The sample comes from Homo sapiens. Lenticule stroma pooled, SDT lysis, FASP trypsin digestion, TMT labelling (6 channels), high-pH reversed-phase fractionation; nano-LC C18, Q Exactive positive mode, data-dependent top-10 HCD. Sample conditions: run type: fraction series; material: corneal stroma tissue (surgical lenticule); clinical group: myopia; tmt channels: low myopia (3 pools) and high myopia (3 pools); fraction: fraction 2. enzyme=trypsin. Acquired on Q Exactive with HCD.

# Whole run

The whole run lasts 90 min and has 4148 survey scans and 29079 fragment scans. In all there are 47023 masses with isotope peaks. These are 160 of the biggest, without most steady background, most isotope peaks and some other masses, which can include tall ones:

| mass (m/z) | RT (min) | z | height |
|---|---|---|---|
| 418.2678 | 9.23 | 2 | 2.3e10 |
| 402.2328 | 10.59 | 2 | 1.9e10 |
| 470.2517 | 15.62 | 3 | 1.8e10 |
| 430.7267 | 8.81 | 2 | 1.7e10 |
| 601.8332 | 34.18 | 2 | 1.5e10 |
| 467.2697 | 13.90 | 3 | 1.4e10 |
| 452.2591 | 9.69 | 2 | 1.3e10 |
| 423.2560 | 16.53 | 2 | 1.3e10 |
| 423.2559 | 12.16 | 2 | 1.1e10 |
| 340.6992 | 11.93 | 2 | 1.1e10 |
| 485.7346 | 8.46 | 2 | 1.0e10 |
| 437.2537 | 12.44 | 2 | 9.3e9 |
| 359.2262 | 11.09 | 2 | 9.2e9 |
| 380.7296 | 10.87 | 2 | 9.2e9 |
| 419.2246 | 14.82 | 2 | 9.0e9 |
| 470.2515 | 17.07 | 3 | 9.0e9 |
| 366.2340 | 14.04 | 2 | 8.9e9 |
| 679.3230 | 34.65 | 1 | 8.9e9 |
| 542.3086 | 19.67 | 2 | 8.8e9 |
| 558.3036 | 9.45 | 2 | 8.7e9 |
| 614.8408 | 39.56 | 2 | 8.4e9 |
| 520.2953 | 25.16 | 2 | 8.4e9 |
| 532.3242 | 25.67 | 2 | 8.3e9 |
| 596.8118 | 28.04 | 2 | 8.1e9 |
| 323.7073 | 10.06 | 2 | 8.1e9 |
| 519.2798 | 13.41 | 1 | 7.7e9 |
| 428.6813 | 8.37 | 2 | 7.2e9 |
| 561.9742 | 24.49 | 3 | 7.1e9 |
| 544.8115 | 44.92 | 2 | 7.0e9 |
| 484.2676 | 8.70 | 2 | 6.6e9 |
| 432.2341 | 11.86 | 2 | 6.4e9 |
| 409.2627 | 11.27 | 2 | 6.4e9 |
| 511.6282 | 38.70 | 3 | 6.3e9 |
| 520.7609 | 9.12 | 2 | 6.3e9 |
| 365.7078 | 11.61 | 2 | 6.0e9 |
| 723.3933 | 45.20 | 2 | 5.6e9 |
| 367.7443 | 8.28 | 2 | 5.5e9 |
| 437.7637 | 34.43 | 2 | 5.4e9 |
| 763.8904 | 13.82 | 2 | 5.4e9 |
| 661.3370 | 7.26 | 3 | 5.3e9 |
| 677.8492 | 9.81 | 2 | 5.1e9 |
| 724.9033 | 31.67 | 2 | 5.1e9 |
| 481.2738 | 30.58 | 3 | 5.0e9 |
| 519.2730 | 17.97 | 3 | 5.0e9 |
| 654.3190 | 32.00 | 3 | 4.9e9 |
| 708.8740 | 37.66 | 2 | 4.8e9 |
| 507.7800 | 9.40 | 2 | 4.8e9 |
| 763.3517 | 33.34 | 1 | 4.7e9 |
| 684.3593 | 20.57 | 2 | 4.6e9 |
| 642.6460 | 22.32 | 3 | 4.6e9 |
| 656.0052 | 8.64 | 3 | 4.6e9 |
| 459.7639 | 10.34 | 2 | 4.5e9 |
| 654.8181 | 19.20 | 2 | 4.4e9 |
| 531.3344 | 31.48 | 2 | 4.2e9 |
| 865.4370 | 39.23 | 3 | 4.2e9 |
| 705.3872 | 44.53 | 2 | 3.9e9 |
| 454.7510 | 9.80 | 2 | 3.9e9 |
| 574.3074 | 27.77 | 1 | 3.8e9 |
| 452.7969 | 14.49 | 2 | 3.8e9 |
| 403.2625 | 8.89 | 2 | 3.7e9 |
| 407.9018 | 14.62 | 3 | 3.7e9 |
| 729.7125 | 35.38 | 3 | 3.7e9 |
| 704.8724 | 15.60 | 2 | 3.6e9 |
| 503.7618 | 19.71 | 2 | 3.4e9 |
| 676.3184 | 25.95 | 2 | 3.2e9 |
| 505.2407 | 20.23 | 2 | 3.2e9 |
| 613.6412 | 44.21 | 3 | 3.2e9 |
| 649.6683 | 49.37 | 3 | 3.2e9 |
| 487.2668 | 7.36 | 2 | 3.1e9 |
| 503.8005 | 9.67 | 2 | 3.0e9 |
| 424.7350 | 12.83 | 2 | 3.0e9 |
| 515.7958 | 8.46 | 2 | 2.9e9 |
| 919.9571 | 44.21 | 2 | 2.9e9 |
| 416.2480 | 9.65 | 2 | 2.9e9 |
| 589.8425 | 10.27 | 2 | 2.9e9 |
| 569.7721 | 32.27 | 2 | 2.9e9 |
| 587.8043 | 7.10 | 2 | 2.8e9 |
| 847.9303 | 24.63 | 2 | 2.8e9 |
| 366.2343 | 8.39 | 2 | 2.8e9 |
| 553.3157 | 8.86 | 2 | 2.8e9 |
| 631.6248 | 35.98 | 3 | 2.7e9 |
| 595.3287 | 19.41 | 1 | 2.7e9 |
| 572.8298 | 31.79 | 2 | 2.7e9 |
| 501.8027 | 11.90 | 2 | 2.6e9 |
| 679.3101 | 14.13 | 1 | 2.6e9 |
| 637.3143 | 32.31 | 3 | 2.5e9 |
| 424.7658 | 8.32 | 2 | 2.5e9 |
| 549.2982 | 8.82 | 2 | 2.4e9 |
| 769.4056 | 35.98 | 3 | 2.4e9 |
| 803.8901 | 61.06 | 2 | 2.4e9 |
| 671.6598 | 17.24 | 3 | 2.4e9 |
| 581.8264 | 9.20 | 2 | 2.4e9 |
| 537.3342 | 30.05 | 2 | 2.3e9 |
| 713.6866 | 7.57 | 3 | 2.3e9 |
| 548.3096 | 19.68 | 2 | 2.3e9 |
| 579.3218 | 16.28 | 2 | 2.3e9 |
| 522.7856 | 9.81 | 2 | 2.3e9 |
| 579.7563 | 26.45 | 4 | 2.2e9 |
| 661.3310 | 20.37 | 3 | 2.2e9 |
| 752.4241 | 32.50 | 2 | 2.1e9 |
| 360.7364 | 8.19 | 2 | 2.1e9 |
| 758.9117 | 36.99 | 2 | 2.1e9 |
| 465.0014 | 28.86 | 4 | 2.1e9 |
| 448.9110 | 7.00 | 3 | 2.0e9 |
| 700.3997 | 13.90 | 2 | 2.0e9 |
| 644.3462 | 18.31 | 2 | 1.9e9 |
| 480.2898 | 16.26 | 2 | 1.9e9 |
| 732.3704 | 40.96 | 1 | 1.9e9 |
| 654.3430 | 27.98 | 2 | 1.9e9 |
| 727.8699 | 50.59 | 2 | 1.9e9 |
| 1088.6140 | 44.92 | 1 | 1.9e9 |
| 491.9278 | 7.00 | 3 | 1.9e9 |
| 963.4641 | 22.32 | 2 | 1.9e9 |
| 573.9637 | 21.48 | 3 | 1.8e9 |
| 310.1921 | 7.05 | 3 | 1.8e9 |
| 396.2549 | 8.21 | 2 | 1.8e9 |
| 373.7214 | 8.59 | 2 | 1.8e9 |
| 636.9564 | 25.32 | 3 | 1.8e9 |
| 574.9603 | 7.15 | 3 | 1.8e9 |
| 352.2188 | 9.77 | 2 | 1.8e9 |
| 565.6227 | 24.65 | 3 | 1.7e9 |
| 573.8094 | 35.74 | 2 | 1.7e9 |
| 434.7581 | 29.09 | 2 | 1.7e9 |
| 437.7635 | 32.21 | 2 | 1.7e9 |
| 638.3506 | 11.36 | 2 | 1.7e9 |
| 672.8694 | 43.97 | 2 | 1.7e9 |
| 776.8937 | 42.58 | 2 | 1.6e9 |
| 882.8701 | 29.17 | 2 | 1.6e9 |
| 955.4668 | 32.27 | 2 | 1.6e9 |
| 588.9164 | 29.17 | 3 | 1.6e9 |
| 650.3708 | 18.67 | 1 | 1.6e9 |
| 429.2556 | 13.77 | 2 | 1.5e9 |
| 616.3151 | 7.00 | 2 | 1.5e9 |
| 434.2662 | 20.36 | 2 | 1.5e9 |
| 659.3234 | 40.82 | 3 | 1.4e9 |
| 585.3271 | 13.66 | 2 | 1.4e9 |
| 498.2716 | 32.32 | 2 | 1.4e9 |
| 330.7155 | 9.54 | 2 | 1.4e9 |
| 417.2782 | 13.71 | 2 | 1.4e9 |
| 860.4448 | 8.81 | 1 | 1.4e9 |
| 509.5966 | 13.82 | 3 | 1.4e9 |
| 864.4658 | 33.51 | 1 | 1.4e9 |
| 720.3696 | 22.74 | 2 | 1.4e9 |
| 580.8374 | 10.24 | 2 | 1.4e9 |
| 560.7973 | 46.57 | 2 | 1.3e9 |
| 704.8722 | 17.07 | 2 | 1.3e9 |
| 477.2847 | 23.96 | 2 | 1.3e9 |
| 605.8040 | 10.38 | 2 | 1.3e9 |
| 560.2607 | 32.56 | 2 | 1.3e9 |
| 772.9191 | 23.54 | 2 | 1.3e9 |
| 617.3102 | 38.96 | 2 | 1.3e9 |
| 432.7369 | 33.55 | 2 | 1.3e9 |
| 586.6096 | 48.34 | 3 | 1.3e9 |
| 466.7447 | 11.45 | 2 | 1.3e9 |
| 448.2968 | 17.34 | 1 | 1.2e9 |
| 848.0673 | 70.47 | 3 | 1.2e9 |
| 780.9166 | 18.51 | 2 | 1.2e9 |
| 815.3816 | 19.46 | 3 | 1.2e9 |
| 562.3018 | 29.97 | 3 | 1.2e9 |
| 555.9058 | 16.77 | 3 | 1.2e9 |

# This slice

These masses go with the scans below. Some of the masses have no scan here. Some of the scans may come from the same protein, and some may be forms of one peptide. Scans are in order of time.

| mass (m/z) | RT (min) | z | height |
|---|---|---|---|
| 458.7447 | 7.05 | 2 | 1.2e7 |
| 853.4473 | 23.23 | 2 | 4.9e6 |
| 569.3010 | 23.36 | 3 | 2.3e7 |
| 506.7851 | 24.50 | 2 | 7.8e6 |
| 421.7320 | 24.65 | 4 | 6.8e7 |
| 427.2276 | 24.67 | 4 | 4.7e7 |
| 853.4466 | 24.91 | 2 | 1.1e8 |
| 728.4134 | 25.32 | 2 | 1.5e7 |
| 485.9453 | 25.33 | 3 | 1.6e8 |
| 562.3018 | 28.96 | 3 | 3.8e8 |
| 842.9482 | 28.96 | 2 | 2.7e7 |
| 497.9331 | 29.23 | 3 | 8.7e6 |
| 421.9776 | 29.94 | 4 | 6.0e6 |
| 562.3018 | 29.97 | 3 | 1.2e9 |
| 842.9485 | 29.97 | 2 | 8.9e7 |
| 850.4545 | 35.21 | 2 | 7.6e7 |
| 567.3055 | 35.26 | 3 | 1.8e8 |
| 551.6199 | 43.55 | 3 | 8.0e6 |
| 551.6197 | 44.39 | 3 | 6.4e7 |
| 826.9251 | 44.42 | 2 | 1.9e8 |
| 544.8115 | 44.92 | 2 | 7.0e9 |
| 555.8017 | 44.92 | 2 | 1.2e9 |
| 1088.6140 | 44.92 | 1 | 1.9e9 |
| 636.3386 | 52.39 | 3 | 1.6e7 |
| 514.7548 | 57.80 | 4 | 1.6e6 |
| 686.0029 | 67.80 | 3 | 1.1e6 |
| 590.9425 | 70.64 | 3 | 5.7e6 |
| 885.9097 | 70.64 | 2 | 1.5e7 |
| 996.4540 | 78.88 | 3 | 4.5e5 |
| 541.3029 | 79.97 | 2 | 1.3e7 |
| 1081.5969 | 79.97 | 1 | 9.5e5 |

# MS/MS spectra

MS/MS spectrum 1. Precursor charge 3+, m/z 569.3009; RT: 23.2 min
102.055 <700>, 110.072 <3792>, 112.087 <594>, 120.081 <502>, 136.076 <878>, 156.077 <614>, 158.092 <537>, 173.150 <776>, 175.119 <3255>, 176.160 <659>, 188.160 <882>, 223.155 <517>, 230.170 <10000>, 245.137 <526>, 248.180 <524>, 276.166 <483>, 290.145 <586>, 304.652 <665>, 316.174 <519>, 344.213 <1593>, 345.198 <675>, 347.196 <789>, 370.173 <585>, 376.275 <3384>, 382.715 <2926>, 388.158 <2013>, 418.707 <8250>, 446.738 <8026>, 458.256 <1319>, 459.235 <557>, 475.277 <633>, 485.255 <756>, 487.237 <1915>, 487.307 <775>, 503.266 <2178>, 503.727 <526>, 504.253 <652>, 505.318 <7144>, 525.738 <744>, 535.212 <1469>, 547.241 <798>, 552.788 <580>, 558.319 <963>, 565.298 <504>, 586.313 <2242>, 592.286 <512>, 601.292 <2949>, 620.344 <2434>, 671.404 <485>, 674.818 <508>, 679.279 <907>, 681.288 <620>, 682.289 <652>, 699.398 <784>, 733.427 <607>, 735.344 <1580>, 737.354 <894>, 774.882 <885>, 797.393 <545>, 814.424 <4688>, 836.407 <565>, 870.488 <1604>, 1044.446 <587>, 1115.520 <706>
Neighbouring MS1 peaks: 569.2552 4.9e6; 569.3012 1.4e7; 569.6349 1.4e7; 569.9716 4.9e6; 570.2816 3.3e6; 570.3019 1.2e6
Ions assigned:
376.275	y1
505.318	y2
620.344	y3
733.427	y4
870.488	y5
504.253	y6^2
344.213	b1
458.256	b2
586.313	b3
699.398	b4
836.407	b5
487.237	b6^2
601.292	b8^2
487.307	y2-H2O
592.286	b8-H2O^2
558.319	a3
671.404	a4
388.158	internal ID(na)H
102.055	immonium E
110.072	immonium H
230.170	intact tag
Ranking:
1. (tmt)-NNQIDHIDEK(tmt) with a sodium ion in place of a proton (+21.982 Da); the site is not settled (0.90)

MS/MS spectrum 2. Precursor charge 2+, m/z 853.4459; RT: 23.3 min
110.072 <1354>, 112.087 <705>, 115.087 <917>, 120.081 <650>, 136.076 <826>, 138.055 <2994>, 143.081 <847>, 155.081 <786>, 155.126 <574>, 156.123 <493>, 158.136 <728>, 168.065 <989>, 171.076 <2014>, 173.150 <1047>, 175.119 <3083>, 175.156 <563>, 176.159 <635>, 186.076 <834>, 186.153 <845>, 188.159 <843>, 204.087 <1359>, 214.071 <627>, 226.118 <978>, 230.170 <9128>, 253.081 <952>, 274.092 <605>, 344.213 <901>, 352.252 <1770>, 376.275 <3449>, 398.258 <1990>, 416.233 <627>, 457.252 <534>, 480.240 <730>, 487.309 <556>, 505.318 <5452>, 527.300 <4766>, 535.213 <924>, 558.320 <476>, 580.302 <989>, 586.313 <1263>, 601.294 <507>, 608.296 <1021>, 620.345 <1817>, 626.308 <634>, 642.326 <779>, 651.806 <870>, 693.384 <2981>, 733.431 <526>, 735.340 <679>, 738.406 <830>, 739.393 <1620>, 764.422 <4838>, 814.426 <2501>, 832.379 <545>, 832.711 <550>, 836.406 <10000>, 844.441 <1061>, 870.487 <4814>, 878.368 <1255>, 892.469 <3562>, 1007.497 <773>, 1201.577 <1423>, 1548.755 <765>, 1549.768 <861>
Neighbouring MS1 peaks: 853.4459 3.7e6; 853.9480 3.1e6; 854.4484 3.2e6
Same neutral mass as scan 1, at another charge and at about the same time. The peaks in common include scan 1's b3, b5, b8^2, y1, y2, y3, y4 and y5.
Ions assigned:
376.275	y1
505.318	y2
620.345	y3
733.431	y4
870.487	y5
1007.497	y6
344.213	b1
586.313	b3
836.406	b5
1201.577	b8
601.294	b8^2
487.309	y2-H2O
558.320	a3
844.441	precursor-H2O^2
110.072	immonium H
230.170	intact tag
Ranking:
1. (tmt)-NNQIDHIDEK(tmt), carrying a sodium ion in place of a proton (+21.982 Da) at an undetermined site (0.90)

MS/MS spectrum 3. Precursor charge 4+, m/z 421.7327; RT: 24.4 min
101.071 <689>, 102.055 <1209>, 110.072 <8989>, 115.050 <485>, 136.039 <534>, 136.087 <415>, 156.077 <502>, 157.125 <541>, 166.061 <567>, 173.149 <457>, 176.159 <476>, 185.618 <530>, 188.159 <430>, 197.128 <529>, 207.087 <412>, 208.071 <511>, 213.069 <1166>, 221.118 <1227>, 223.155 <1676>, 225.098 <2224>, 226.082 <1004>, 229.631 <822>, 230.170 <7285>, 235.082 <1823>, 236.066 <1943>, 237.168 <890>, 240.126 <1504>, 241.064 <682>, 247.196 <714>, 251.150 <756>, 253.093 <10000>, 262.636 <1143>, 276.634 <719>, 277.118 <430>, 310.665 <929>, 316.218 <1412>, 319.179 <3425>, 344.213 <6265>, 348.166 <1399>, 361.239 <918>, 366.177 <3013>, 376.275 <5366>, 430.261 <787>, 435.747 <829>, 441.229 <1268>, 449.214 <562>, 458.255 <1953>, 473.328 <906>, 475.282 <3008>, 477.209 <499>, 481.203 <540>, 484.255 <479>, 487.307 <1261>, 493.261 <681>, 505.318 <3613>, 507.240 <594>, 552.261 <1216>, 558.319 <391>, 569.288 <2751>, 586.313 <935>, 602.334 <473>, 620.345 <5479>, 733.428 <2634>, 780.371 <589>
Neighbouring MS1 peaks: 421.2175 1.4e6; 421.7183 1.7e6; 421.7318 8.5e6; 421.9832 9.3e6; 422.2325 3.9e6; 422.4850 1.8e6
Relative to scan 2, this peptide measures about 21.98 Da lighter. The peaks in common include scan 2's b1, b3, y1, y2, y3 and y4.
Ions assigned:
376.275	y1
505.318	y2
620.345	y3
733.428	y4
435.747	y5^2
493.261	y6^2
344.213	b1
458.255	b2
586.313	b3
487.307	y2-H2O
602.334	y3-H2O
484.255	y6-H2O^2
441.229	b2-NH3
569.288	b3-NH3
316.218	a1
430.261	a2
558.319	a3
223.155	internal HI-CO
225.098	internal DH-CO
251.150	internal HI
253.093	internal DH
366.177	internal IDH
481.203	internal DHID
101.071	immonium Q
102.055	immonium E
110.072	immonium H
230.170	intact tag
Ranking:
1. (tmt)-NNQIDHIDEK(tmt) (0.99)

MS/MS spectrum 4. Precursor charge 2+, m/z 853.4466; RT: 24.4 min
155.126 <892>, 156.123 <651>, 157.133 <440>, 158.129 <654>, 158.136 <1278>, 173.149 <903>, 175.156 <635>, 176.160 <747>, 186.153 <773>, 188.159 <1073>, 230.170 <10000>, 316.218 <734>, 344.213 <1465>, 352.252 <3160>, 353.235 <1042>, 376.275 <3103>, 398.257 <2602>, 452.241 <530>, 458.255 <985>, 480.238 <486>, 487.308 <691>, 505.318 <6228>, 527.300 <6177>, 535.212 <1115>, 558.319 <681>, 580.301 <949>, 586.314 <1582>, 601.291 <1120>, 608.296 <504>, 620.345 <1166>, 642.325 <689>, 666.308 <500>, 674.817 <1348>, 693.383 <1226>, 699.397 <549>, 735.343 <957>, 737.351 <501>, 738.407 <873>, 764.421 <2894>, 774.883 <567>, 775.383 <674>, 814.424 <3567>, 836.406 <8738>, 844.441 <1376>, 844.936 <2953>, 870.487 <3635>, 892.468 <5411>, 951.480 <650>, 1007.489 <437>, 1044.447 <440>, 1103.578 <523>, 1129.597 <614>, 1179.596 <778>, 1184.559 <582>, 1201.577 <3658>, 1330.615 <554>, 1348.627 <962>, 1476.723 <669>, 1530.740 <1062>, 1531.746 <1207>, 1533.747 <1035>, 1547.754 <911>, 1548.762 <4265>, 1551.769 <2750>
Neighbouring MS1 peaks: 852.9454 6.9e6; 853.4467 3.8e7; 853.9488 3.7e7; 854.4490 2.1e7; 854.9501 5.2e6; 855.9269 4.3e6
The same precursor as scan 2. Shared peaks include scan 2's b5, b8, b8^2, y1, y2, y3, y5 and y6.
Ions assigned:
376.275	y1
505.318	y2
620.345	y3
870.487	y5
1007.489	y6
344.213	b1
458.255	b2
586.314	b3
699.397	b4
836.406	b5
1201.577	b8
601.291	b8^2
1330.615	b9
487.308	y2-H2O
1184.559	b8-NH3
316.218	a1
558.319	a3
844.441	precursor-H2O^2
844.936	precursor-NH3^2
230.170	intact tag
Ranking:
1. (tmt)-NNQIDHIDEK(tmt) and a sodium ion in place of a proton (+21.982 Da), position not fixed by the fragments (0.90)

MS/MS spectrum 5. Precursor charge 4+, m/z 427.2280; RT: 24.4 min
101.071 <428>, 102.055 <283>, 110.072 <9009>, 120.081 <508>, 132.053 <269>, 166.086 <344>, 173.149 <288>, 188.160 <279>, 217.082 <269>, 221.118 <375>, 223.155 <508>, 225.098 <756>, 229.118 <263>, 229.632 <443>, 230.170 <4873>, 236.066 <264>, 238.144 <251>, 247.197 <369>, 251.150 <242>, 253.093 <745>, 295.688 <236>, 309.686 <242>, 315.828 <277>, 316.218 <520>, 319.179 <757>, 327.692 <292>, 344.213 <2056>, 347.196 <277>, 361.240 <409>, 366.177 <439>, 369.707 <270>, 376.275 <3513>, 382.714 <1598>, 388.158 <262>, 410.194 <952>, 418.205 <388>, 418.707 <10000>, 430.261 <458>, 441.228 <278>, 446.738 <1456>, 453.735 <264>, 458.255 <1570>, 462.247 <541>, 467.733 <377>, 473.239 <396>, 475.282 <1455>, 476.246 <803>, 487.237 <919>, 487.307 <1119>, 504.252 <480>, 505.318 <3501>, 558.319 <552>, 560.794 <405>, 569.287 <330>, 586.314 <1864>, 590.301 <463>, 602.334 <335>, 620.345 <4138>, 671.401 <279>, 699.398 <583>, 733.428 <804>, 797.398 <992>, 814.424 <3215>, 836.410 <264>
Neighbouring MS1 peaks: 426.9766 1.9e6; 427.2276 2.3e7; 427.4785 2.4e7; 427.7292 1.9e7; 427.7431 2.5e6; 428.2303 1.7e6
Same neutral mass as scan 1, in a different charge state. Shared peaks include scan 1's b4, b5, b6^2, y1, y2, y3, y4 and y6^2.
Ions assigned:
376.275	y1
505.318	y2
620.345	y3
733.428	y4
504.252	y6^2
560.794	y7^2
344.213	b1
458.255	b2
586.314	b3
699.398	b4
836.410	b5
487.237	b6^2
487.307	y2-H2O
602.334	y3-H2O
441.228	b2-NH3
569.287	b3-NH3
316.218	a1
430.261	a2
558.319	a3
671.401	a4
223.155	internal HI-CO
229.118	internal ID
251.150	internal HI
366.177	internal HID
388.158	internal ID(na)H
101.071	immonium Q
102.055	immonium E
110.072	immonium H
230.170	intact tag
Ranking:
1. (tmt)-NNQIDHIDEK(tmt) with a sodium ion in place of a proton (+21.982 Da) (unlocalised) (0.90)

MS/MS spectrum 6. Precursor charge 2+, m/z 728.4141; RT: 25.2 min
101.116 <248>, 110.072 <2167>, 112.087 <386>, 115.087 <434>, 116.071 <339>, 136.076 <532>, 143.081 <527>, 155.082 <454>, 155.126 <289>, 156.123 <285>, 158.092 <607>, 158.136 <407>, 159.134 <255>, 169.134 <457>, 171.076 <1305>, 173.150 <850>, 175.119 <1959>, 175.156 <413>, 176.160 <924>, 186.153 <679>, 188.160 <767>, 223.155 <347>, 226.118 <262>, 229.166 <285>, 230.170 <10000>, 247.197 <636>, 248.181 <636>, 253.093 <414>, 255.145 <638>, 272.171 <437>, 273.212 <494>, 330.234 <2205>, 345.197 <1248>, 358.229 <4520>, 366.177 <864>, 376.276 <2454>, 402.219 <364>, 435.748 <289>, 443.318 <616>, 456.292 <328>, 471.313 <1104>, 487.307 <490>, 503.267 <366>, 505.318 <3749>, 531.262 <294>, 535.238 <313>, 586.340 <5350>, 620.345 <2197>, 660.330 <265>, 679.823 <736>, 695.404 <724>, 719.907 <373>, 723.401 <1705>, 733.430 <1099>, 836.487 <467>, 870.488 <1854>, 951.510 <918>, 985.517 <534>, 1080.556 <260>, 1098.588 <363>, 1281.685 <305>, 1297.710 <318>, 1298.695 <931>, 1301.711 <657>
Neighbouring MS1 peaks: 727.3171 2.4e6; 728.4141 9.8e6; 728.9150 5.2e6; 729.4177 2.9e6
Against scan 3, this peptide measures about 228.09 Da lighter. Recurring here: scan 3's y1, y2, y3, y4 and y5^2. Moved by the same mass: scan 3's b3 to 358.229 (b1 here).
Ions assigned:
376.276	y1
505.318	y2
620.345	y3
733.430	y4
870.488	y5
435.748	y5^2
985.517	y6
358.229	b1
471.313	b2
586.340	b3
723.401	b4
836.487	b5
951.510	b6
1080.556	b7
487.307	y2-H2O
330.234	a1
443.318	a2
695.404	a4
719.907	precursor-NH3^2
253.093	internal DH
366.177	internal IDH
110.072	immonium H
230.170	intact tag
Ranking:
1. (tmt)-QIDHIDEK(tmt) (0.99)

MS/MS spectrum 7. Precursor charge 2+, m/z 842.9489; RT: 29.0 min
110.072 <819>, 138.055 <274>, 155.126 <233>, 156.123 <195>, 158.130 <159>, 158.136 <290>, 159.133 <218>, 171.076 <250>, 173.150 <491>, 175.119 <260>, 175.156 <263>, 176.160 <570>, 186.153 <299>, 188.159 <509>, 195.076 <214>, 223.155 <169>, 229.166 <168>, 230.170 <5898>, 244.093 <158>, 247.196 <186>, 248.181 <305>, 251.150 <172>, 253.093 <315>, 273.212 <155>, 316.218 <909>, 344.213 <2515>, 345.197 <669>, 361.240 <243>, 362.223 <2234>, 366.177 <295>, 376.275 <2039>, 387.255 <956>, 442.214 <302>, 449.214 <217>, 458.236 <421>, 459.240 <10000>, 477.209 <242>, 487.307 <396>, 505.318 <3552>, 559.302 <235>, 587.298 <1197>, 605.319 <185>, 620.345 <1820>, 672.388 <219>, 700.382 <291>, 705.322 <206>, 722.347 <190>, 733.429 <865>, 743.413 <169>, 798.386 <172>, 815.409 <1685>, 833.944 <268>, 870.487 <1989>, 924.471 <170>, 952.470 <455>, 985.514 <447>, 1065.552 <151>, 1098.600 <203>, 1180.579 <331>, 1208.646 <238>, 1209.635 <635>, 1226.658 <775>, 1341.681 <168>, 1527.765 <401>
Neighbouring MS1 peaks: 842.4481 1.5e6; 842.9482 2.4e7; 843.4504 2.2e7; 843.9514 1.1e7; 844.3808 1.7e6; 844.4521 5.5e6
Against scan 3, the neutral mass is about 0.98 Da heavier. Shared peaks include that scan's b1, y1, y2, y3 and y4. Shifted by that mass: scan 3's b2 to 459.240, b3 to 587.298.
Ions assigned:
376.275	y1
505.318	y2
620.345	y3
733.429	y4
870.487	y5
985.514	y6
1098.600	y7
1226.658	y8
1341.681	y9
344.213	b1
459.240	b2
587.298	b3
700.382	b4
815.409	b5
952.470	b6
1065.552	b7
1180.579	b8
487.307	y2-H2O
1208.646	y8-H2O
1209.635	y8-NH3
605.319	y8-NH3^2
442.214	b2-NH3
798.386	b5-NH3
316.218	a1
559.302	a3
672.388	a4
924.471	a6
833.944	precursor-H2O^2
223.155	internal HI-CO
244.093	internal N(deam)Q
251.150	internal HI
253.093	internal DH
366.177	internal IDH
110.072	immonium H
230.170	intact tag
Ranking:
1. (tmt)-NN(deam)QIDHIDEK(tmt) (0.99)

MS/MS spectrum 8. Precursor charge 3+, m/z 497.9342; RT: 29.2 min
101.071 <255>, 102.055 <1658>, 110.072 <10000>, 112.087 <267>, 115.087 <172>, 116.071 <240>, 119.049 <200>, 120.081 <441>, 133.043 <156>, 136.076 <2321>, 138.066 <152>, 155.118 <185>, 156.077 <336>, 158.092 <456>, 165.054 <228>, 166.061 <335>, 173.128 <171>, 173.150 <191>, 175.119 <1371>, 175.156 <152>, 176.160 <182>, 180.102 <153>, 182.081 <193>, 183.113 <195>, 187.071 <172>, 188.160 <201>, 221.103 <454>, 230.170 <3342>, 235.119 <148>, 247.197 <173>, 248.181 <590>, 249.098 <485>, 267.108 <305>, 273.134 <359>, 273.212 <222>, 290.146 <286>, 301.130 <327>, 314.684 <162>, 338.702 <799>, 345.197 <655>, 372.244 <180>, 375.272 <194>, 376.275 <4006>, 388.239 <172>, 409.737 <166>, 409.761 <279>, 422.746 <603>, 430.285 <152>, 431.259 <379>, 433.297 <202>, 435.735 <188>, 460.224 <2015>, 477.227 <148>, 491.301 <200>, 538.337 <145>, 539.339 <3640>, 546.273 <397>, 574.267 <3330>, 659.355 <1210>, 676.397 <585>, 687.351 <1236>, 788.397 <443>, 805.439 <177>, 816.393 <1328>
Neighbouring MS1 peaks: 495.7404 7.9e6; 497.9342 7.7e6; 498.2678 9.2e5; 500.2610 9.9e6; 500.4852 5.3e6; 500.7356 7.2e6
Ions assigned:
376.275	y1
539.339	y2
676.397	y3
338.702	y3^2
805.439	y4
345.197	b1
460.224	b2
574.267	b3
687.351	b4
816.393	b5
477.227	b6^2
546.273	a3
659.355	a4
788.397	a5
249.098	internal EH-H2O
267.108	internal EH
273.134	internal HY-CO
301.130	internal HY
102.055	immonium E
110.072	immonium H
136.076	immonium Y
230.170	intact tag
Ranking:
1. (tmt)-DDNLEHYK(tmt) (0.99)

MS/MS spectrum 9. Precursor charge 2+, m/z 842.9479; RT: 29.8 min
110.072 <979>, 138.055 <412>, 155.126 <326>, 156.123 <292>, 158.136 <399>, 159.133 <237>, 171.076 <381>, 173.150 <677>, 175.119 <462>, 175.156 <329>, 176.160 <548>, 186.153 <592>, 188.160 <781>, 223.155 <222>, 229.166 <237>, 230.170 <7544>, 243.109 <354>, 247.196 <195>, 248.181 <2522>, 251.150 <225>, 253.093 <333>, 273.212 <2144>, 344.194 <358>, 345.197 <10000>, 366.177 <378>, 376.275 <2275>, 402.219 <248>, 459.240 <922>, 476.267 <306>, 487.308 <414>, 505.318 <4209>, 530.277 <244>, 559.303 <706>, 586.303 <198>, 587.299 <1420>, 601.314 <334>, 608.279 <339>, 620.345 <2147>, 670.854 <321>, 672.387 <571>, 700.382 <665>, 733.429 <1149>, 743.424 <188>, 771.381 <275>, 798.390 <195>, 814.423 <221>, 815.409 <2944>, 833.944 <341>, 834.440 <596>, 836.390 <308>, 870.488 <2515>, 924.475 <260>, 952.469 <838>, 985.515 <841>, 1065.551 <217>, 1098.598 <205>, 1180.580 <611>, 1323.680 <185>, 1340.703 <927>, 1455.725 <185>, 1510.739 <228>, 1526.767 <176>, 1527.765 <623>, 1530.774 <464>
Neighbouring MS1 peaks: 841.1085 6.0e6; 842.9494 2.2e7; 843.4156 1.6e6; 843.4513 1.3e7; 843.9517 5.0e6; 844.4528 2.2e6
Same precursor as scan 7. A modification may sit on another residue here, which would move the fragments between the two sites. Recurring here: scan 7's b8, y1, y2, y3, y4, y5, y6 and y7.
Ions assigned:
376.275	y1
505.318	y2
620.345	y3
733.429	y4
870.488	y5
985.515	y6
1098.598	y7
1340.703	y9
670.854	y9^2
345.197	b1
459.240	b2
587.299	b3
700.382	b4
815.409	b5
952.469	b6
1065.551	b7
1180.580	b8
487.308	y2-H2O
1323.680	y9-NH3
798.390	b5-NH3
559.303	a3
672.387	a4
924.475	a6
833.944	precursor-H2O^2
834.440	precursor-NH3^2
223.155	internal HI-CO
243.109	internal NQ
251.150	internal HI
253.093	internal DH
366.177	internal IDH
110.072	immonium H
230.170	intact tag
Ranking:
1. (tmt)-N(deam)NQIDHIDEK(tmt) (0.99)

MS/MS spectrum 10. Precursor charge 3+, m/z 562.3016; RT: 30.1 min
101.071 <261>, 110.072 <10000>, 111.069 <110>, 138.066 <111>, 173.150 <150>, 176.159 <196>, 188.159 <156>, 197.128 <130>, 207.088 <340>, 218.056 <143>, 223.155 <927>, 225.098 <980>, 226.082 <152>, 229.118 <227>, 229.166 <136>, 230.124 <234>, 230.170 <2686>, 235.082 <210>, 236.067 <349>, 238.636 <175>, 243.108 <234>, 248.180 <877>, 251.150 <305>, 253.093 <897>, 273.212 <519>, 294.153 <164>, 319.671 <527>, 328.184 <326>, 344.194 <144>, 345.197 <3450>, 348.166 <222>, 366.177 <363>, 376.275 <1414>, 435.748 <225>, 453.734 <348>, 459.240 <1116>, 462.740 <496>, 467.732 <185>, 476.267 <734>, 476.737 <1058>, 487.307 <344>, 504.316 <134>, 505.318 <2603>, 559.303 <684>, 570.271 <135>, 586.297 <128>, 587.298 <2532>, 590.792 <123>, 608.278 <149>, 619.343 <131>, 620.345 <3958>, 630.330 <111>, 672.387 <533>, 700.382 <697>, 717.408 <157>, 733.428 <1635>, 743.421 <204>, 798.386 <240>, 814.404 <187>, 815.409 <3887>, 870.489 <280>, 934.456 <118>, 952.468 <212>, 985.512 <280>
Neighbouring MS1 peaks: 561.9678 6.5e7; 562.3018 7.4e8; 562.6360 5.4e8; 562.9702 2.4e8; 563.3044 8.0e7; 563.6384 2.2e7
Same neutral mass as scan 7, in a different charge state. A modification may sit on another residue here, which would move the fragments between the two sites. Recurring here: that scan's b5, b6, y1, y2, y3, y4, y5 and y6.
Ions assigned:
376.275	y1
505.318	y2
620.345	y3
733.428	y4
870.489	y5
435.748	y5^2
985.512	y6
345.197	b1
459.240	b2
587.298	b3
700.382	b4
815.409	b5
952.468	b6
476.737	b6^2
590.792	b8^2
487.307	y2-H2O
570.271	b3-NH3
798.386	b5-NH3
934.456	b6-H2O
467.732	b6-H2O^2
559.303	a3
672.387	a4
223.155	internal HI-CO
225.098	internal DH-CO
229.118	internal ID
243.108	internal NQ
251.150	internal HI
253.093	internal DH
366.177	internal IDH
101.071	immonium Q
110.072	immonium H
230.170	intact tag
Ranking:
1. (tmt)-N(deam)NQIDHIDEK(tmt) (0.98)

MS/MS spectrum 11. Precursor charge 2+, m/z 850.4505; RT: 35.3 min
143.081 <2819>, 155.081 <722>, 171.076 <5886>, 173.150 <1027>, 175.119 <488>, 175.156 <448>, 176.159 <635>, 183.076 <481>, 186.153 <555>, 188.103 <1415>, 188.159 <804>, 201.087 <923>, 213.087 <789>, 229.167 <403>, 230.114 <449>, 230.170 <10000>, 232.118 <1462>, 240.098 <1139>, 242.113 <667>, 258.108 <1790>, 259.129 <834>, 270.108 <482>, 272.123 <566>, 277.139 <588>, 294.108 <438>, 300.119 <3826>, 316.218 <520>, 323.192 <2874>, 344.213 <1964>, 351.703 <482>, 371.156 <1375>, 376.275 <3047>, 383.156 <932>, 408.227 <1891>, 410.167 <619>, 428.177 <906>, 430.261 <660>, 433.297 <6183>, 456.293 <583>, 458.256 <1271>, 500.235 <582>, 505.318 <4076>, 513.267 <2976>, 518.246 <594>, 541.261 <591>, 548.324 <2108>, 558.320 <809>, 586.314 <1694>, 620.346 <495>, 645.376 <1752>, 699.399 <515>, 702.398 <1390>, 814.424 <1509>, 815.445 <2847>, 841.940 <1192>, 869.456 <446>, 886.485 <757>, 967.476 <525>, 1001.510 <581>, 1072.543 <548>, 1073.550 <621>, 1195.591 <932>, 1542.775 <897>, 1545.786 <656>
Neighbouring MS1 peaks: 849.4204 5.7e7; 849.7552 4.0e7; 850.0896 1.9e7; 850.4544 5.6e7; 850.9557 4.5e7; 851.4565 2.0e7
Against scan 3, this peptide measures about 15.98 Da heavier. Shared peaks include that scan's b1, b2, b3, y1, y2 and y3.
Ions assigned:
376.275	y1
505.318	y2
620.346	y3
886.485	y5
1001.510	y6
344.213	b1
458.256	b2
586.314	b3
699.399	b4
814.424	b5
967.476	b6
1195.591	b8
869.456	y5-NH3
316.218	a1
430.261	a2
558.320	a3
841.940	precursor-NH3^2
230.170	intact tag
Ranking:
1. (tmt)-NNQIDH(ox)IDEK(tmt) (0.90)

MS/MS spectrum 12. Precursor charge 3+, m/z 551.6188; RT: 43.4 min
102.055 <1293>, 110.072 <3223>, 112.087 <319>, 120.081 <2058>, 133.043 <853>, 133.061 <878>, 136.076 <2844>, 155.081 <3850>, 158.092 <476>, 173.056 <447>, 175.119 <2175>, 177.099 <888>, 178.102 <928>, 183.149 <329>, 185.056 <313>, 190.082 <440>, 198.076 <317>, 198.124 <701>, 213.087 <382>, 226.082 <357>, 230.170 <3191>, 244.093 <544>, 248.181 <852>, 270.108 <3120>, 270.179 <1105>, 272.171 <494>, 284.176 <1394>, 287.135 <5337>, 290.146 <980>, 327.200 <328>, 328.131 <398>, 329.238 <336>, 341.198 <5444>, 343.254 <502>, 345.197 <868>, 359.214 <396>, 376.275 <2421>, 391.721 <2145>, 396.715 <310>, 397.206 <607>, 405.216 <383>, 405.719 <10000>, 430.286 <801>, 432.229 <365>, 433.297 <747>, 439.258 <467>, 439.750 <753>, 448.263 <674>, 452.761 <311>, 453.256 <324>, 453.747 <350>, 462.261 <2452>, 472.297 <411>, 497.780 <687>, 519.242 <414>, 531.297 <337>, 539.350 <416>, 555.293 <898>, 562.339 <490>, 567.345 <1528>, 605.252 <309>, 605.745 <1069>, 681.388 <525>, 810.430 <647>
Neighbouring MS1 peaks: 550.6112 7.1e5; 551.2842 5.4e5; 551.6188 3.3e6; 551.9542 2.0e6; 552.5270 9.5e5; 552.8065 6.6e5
Ions assigned:
133.061	y1
190.082	y2
287.135	y3
343.254	b1
430.286	b2
567.345	b3
284.176	b3^2
681.388	b4
341.198	b4^2
810.430	b5
405.719	b5^2
462.261	b6^2
497.780	b7^2
555.293	b8^2
173.056	y2-NH3
270.108	y3-NH3
396.715	b5-H2O^2
397.206	b5-NH3^2
453.256	b6-H2O^2
453.747	b6-NH3^2
539.350	a3
155.081	internal PG
226.082	internal NE-H2O
244.093	internal NE
102.055	immonium E
110.072	immonium H
230.170	intact tag
Ranking:
1. (tmt)-LSHNELADSGIPGN (0.99)

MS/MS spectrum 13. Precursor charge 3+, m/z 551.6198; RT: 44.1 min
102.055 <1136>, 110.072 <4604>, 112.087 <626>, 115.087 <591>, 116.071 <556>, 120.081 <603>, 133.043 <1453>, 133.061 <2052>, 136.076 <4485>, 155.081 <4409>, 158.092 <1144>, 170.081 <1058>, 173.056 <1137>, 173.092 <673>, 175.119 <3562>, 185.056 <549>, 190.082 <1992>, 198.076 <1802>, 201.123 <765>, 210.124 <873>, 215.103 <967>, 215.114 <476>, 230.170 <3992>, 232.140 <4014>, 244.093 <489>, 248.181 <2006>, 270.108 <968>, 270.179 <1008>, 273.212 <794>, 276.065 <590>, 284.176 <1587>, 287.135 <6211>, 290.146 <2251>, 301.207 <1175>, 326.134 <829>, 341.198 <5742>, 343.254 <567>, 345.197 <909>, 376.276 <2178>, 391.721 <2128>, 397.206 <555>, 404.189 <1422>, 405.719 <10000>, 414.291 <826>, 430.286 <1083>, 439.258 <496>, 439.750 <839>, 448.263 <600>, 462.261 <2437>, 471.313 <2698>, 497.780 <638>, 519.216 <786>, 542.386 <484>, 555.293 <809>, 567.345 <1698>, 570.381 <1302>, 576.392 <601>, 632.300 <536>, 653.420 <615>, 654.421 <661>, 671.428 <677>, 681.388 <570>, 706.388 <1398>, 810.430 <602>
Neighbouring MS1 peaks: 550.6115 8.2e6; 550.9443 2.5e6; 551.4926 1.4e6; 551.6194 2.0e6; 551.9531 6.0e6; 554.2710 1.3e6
Same precursor as scan 12. The peaks in common include scan 12's b5, b5^2, b6^2, b7^2, b8^2, y1, y2 and y3.
Ions assigned:
133.061	y1
190.082	y2
287.135	y3
343.254	b1
430.286	b2
567.345	b3
284.176	b3^2
681.388	b4
341.198	b4^2
810.430	b5
405.719	b5^2
462.261	b6^2
497.780	b7^2
555.293	b8^2
173.056	y2-NH3
270.108	y3-NH3
397.206	b5-NH3^2
155.081	internal PG
244.093	internal NE
102.055	immonium E
110.072	immonium H
230.170	intact tag
Ranking:
1. (tmt)-LSHNELADSGIPGN (0.99)

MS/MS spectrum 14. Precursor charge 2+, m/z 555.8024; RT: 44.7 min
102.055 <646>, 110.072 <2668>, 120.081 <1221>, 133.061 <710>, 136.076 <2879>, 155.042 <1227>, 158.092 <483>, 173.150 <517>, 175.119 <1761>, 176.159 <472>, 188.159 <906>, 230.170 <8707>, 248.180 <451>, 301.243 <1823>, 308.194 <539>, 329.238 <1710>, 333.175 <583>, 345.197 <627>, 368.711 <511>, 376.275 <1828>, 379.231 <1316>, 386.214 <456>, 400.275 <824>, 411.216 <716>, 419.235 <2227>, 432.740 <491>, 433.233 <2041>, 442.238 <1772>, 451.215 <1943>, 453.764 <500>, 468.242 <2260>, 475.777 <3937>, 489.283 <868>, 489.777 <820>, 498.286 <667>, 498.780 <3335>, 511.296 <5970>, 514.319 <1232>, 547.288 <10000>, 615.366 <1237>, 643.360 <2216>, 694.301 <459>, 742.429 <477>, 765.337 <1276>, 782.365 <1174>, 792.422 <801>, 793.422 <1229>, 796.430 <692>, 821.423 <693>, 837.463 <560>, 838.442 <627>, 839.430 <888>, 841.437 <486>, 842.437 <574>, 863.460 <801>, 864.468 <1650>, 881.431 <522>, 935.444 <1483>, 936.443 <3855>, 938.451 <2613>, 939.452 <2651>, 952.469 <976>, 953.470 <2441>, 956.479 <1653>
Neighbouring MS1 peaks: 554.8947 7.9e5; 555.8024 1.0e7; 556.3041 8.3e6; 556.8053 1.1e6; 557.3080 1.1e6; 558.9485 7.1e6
Ions assigned: nothing assigned
Ranking: unknown

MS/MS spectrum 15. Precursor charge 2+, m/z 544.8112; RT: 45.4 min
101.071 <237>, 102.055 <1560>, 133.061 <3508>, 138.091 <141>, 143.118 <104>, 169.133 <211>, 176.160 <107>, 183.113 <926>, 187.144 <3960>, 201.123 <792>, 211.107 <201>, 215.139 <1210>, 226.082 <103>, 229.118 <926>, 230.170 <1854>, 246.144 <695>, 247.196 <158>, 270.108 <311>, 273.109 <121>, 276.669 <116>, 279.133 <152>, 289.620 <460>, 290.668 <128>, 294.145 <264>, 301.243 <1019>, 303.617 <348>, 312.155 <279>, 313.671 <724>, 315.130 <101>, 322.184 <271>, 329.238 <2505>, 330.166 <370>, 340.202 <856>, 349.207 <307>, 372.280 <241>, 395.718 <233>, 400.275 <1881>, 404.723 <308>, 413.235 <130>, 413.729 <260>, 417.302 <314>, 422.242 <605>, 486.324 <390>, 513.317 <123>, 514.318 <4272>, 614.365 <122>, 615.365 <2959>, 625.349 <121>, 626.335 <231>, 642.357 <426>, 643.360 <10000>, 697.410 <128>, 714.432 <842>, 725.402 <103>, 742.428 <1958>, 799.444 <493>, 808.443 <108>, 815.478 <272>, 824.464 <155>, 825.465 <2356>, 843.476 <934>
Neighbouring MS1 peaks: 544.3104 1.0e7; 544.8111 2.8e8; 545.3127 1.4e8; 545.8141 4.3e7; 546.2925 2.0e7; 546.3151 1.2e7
Ions assigned:
133.061	y1
246.144	y2
329.238	b1
400.275	b2
514.318	b3
643.360	b4
742.428	b5
843.476	b6
229.118	y2-NH3
330.166	y3-NH3
625.349	b4-H2O
626.335	b4-NH3
725.402	b5-NH3
825.465	b6-H2O
301.243	a1
372.280	a2
486.324	a3
615.365	a4
714.432	a5
815.478	a6
183.113	internal VT-H2O
187.144	internal TL-CO
201.123	internal VT
215.139	internal TL
315.130	internal ANE
102.055	immonium E
230.170	intact tag
Ranking:
1. (tmt)-VANEVTLN (0.99)

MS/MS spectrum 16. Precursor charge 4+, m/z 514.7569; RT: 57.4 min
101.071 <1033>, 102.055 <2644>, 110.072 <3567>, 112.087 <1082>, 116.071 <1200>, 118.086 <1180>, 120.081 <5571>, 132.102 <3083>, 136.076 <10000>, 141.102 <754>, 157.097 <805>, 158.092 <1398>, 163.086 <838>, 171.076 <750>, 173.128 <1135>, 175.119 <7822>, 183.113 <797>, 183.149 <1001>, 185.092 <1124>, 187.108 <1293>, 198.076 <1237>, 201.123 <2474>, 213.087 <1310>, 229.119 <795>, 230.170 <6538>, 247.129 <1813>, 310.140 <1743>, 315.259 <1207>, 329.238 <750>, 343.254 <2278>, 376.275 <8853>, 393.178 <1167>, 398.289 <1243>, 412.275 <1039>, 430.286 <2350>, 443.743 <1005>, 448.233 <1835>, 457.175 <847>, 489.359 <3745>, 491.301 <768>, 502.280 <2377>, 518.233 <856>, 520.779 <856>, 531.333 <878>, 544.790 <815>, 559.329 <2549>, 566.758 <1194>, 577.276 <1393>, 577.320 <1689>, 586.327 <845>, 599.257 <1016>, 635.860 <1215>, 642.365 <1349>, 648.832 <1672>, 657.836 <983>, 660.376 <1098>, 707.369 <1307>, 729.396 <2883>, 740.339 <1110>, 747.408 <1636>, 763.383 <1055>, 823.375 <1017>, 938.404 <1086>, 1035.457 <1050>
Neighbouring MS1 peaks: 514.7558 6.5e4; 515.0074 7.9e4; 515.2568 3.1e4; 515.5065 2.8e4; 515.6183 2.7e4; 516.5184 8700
Ions assigned:
175.119	y1
448.233	y3
577.276	y4
740.339	y5
343.254	b1
430.286	b2
559.329	b3
660.376	b4
747.408	b5
158.092	y1-NH3
823.375	y6-CH4SO
938.404	y7-CH4SO
1035.457	y8-CH4SO
412.275	b2-H2O
642.365	b4-H2O
729.396	b5-H2O
315.259	a1
531.333	a3
310.140	internal PPD
457.175	internal PPDM(ox)
102.055	immonium E
112.087	immonium R-NH3
136.076	immonium Y
230.170	intact tag
Ranking:
1. (tmt)-ISETSLPPDM(ox)YEC(cam)LR (0.90)

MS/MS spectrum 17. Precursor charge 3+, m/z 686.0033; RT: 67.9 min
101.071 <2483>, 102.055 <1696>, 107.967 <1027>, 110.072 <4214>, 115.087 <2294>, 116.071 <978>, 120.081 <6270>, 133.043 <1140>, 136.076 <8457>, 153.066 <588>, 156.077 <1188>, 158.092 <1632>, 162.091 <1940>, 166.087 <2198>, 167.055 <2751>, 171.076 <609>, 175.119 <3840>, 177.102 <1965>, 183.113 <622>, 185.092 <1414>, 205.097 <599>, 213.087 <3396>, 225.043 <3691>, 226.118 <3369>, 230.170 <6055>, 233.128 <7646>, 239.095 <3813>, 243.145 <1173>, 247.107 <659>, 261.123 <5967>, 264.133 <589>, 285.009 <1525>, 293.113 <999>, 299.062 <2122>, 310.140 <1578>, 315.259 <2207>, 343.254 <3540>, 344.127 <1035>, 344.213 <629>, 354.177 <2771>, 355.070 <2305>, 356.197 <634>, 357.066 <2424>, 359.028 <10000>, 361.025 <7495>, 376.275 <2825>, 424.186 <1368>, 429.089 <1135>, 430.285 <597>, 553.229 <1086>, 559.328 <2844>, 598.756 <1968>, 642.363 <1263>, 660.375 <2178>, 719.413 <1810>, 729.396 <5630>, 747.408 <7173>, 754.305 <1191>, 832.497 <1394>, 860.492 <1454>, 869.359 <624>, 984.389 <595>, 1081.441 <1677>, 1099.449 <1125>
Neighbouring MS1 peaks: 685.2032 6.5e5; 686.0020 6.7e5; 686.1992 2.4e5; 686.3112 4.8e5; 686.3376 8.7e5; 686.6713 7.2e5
Same neutral mass as scan 16, in a different charge state, but 10 min later. Shared peaks include scan 16's b1, b2, b3, b4, b5 and y1.
Ions assigned:
175.119	y1
1099.449	y8
598.756	y9^2
343.254	b1
430.285	b2
559.328	b3
660.375	b4
747.408	b5
860.492	b6
158.092	y1-NH3
869.359	y6-H2O
984.389	y7-H2O
1081.441	y8-H2O
642.363	b4-H2O
729.396	b5-H2O
315.259	a1
719.413	a5
832.497	a6
310.140	internal PPD
102.055	immonium E
133.043	immonium C(cam)
136.076	immonium Y
230.170	intact tag
Ranking:
1. (tmt)-ISETSLPPDM(ox)YEC(cam)LR (0.99)

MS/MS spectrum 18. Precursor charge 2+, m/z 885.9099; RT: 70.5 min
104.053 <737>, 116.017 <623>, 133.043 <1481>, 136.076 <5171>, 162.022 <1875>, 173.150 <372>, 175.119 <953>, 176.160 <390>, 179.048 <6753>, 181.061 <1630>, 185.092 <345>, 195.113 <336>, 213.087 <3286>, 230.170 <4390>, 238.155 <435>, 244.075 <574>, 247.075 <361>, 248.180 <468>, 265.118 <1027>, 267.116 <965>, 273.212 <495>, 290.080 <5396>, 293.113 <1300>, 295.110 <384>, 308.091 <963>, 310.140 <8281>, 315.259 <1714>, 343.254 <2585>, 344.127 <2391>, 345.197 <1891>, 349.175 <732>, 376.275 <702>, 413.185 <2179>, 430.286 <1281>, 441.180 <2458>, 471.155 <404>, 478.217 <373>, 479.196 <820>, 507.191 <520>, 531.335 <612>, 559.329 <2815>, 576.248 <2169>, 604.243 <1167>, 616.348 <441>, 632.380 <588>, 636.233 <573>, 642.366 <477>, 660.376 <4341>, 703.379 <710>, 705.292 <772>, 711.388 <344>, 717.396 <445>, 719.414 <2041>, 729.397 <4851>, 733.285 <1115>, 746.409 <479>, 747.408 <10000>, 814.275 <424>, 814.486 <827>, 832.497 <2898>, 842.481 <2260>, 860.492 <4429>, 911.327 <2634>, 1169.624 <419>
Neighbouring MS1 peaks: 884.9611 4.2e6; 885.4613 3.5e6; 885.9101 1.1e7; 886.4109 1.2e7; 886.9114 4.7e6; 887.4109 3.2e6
Compared with scan 17, the neutral mass is about 285.18 Da lighter. Recurring here: that scan's b1, b2, b3, b4, b5 and b6. Shifted by that mass: scan 17's y8 to 814.275 (y6 here).
Ions assigned:
179.048	y1
308.091	y2
471.155	y3
814.275	y6
911.327	y7
343.254	b1
430.286	b2
559.329	b3
660.376	b4
747.408	b5
860.492	b6
1169.624	b9
290.080	y2-H2O
642.366	b4-H2O
729.397	b5-H2O
842.481	b6-H2O
315.259	a1
531.335	a3
632.380	a4
719.414	a5
832.497	a6
185.092	internal PD-CO
195.113	internal PP
213.087	internal PD
247.075	internal DM
265.118	internal YE-CO
267.116	internal MY-CO
293.113	internal YE
295.110	internal MY
310.140	internal PPD
344.127	internal PDM
441.180	internal PPDM
507.191	internal PDMY
604.243	internal PPDMY
636.233	internal PDMYE
733.285	internal PPDMYE
104.053	immonium M
133.043	immonium C(cam)
136.076	immonium Y
230.170	intact tag
Ranking:
1. (tmt)-ISETSLPPDMYEC(cam) (0.99)

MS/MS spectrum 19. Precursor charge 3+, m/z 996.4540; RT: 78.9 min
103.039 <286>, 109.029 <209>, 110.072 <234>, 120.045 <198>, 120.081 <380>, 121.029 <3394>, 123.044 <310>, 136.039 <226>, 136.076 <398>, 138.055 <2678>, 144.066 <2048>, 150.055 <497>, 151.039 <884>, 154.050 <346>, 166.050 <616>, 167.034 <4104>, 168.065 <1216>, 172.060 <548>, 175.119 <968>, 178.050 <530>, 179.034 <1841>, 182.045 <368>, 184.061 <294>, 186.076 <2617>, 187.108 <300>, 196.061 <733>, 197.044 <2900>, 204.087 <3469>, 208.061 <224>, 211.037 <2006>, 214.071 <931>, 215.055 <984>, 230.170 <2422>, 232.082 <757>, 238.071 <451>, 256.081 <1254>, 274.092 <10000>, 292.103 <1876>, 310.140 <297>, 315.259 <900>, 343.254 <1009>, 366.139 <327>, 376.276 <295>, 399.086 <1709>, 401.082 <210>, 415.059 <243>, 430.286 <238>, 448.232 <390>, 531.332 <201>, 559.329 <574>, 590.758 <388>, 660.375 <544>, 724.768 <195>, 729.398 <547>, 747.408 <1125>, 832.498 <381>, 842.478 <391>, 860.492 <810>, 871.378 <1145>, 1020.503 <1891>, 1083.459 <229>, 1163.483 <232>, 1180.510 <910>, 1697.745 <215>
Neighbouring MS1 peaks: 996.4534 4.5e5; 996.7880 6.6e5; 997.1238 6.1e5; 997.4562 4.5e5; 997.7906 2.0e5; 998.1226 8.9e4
Ions assigned:
175.119	y1
448.232	y3
871.378	y6
1083.459	y8
1180.510	y9
590.758	y9^2
1697.745	y14
343.254	b1
430.286	b2
559.329	b3
660.375	b4
747.408	b5
860.492	b6
1163.483	y9-NH3
729.398	b5-H2O
842.478	b6-H2O
315.259	a1
531.332	a3
832.498	a6
138.055	HexNAc fragment
144.066	HexNAc fragment
168.065	HexNAc-2H2O
186.076	HexNAc-H2O
204.087	HexNAc
274.092	NeuAc-H2O
292.103	NeuAc
366.139	HexHexNAc
1020.503	Y0^2
310.140	internal PPD
136.076	immonium Y
230.170	intact tag
Ranking:
1. (tmt)-ISETSLPPDMYEC(cam)LR, carrying O-linked sugar of composition HexNAc1Hex1NeuAc2 (+947.323 Da) at an undetermined site (0.90)

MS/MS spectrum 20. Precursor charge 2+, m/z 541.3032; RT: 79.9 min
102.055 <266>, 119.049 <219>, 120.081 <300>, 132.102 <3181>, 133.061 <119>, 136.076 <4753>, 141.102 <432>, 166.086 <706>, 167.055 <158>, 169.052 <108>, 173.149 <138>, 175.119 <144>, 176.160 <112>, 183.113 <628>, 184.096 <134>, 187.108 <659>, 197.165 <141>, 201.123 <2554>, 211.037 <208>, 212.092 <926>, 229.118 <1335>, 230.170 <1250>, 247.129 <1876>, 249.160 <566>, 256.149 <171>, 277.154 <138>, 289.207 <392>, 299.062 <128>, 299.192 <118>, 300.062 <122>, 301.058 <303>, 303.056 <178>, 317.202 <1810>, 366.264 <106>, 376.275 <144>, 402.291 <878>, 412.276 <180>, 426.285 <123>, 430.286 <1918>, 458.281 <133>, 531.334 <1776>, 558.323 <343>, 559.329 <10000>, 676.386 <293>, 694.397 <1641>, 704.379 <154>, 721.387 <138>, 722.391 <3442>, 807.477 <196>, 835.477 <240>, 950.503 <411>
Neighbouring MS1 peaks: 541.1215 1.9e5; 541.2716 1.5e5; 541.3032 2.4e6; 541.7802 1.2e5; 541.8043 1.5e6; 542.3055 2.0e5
Ions assigned:
132.102	y1
247.129	y2
317.202	b1
430.286	b2
559.329	b3
722.391	b4
835.477	b5
950.503	b6
229.118	y2-H2O
412.276	b2-H2O
704.379	b4-H2O
289.207	a1
402.291	a2
531.334	a3
694.397	a4
807.477	a5
249.160	internal YL-CO
277.154	internal YL
102.055	immonium E
136.076	immonium Y
230.170	intact tag
Ranking:
1. (tmt)-SLEYLDL (0.99)

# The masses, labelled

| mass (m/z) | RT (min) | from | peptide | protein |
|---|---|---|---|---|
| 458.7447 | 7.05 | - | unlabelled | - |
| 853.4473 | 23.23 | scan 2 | (tmt)-NNQIDHIDEK(tmt) and a sodium ion in place of a proton (+21.982 Da), position not fixed by the fragments | LUM |
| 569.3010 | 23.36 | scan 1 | (tmt)-NNQIDHIDEK(tmt) and a sodium ion in place of a proton (+21.982 Da), position not fixed by the fragments | LUM |
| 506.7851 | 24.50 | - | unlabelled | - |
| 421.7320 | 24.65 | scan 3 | (tmt)-NNQIDHIDEK(tmt) | LUM |
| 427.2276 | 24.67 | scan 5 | (tmt)-NNQIDHIDEK(tmt) plus a sodium ion in place of a proton (+21.982 Da), site not determined | LUM |
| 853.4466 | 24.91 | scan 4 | (tmt)-NNQIDHIDEK(tmt) plus a sodium ion in place of a proton (+21.982 Da), site not determined | LUM |
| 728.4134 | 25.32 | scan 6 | (tmt)-QIDHIDEK(tmt) | LUM |
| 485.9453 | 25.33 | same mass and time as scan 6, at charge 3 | (tmt)-QIDHIDEK(tmt) | LUM |
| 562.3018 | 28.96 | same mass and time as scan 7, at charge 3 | (tmt)-NN(deam)QIDHIDEK(tmt) | LUM |
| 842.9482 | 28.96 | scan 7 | (tmt)-NN(deam)QIDHIDEK(tmt) | LUM |
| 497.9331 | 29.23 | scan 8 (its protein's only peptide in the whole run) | (tmt)-DDNLEHYK(tmt) | FAP (rests on one peptide) |
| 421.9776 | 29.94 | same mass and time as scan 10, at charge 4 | (tmt)-N(deam)NQIDHIDEK(tmt) | LUM |
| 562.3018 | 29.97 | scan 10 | (tmt)-N(deam)NQIDHIDEK(tmt) | LUM |
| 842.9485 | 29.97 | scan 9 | (tmt)-N(deam)NQIDHIDEK(tmt) | LUM |
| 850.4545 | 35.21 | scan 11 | (tmt)-NNQIDH(ox)IDEK(tmt) | LUM |
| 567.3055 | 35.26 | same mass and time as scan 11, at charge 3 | (tmt)-NNQIDH(ox)IDEK(tmt) | LUM |
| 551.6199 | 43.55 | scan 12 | (tmt)-LSHNELADSGIPGN | LUM |
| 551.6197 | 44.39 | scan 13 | (tmt)-LSHNELADSGIPGN | LUM |
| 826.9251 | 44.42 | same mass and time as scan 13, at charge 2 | (tmt)-LSHNELADSGIPGN | LUM |
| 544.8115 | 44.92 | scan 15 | (tmt)-VANEVTLN | LUM |
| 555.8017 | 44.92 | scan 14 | unlabelled | - |
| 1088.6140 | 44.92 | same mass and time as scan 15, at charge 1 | (tmt)-VANEVTLN | LUM |
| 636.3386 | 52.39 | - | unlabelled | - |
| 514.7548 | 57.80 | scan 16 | (tmt)-ISETSLPPDM(ox)YEC(cam)LR | LUM |
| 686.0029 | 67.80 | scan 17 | (tmt)-ISETSLPPDM(ox)YEC(cam)LR | LUM |
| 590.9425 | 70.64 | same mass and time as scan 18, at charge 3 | (tmt)-ISETSLPPDMYEC(cam) | LUM |
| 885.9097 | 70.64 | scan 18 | (tmt)-ISETSLPPDMYEC(cam) | LUM |
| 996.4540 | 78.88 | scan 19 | (tmt)-ISETSLPPDMYEC(cam)LR with O-linked sugar of composition HexNAc1Hex1NeuAc2 (+947.323 Da) (unlocalised) | LUM |
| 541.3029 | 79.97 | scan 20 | (tmt)-SLEYLDL | LUM (or a close relative) |
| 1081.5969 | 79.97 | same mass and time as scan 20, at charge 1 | (tmt)-SLEYLDL | LUM (or a close relative) |

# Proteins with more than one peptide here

- Scans 1, 2, 3, 4, 5, 6, 7, 9, 10, 11, 12, 13, 15, 16, 17, 18, 19 and 20: 7 peptides of Lumican (LUM, P51884). These scans cover residues 75-84, 185-191, 236-249 and 316-338 of its 338 residues. 1 of the peptides could also come from a close relative.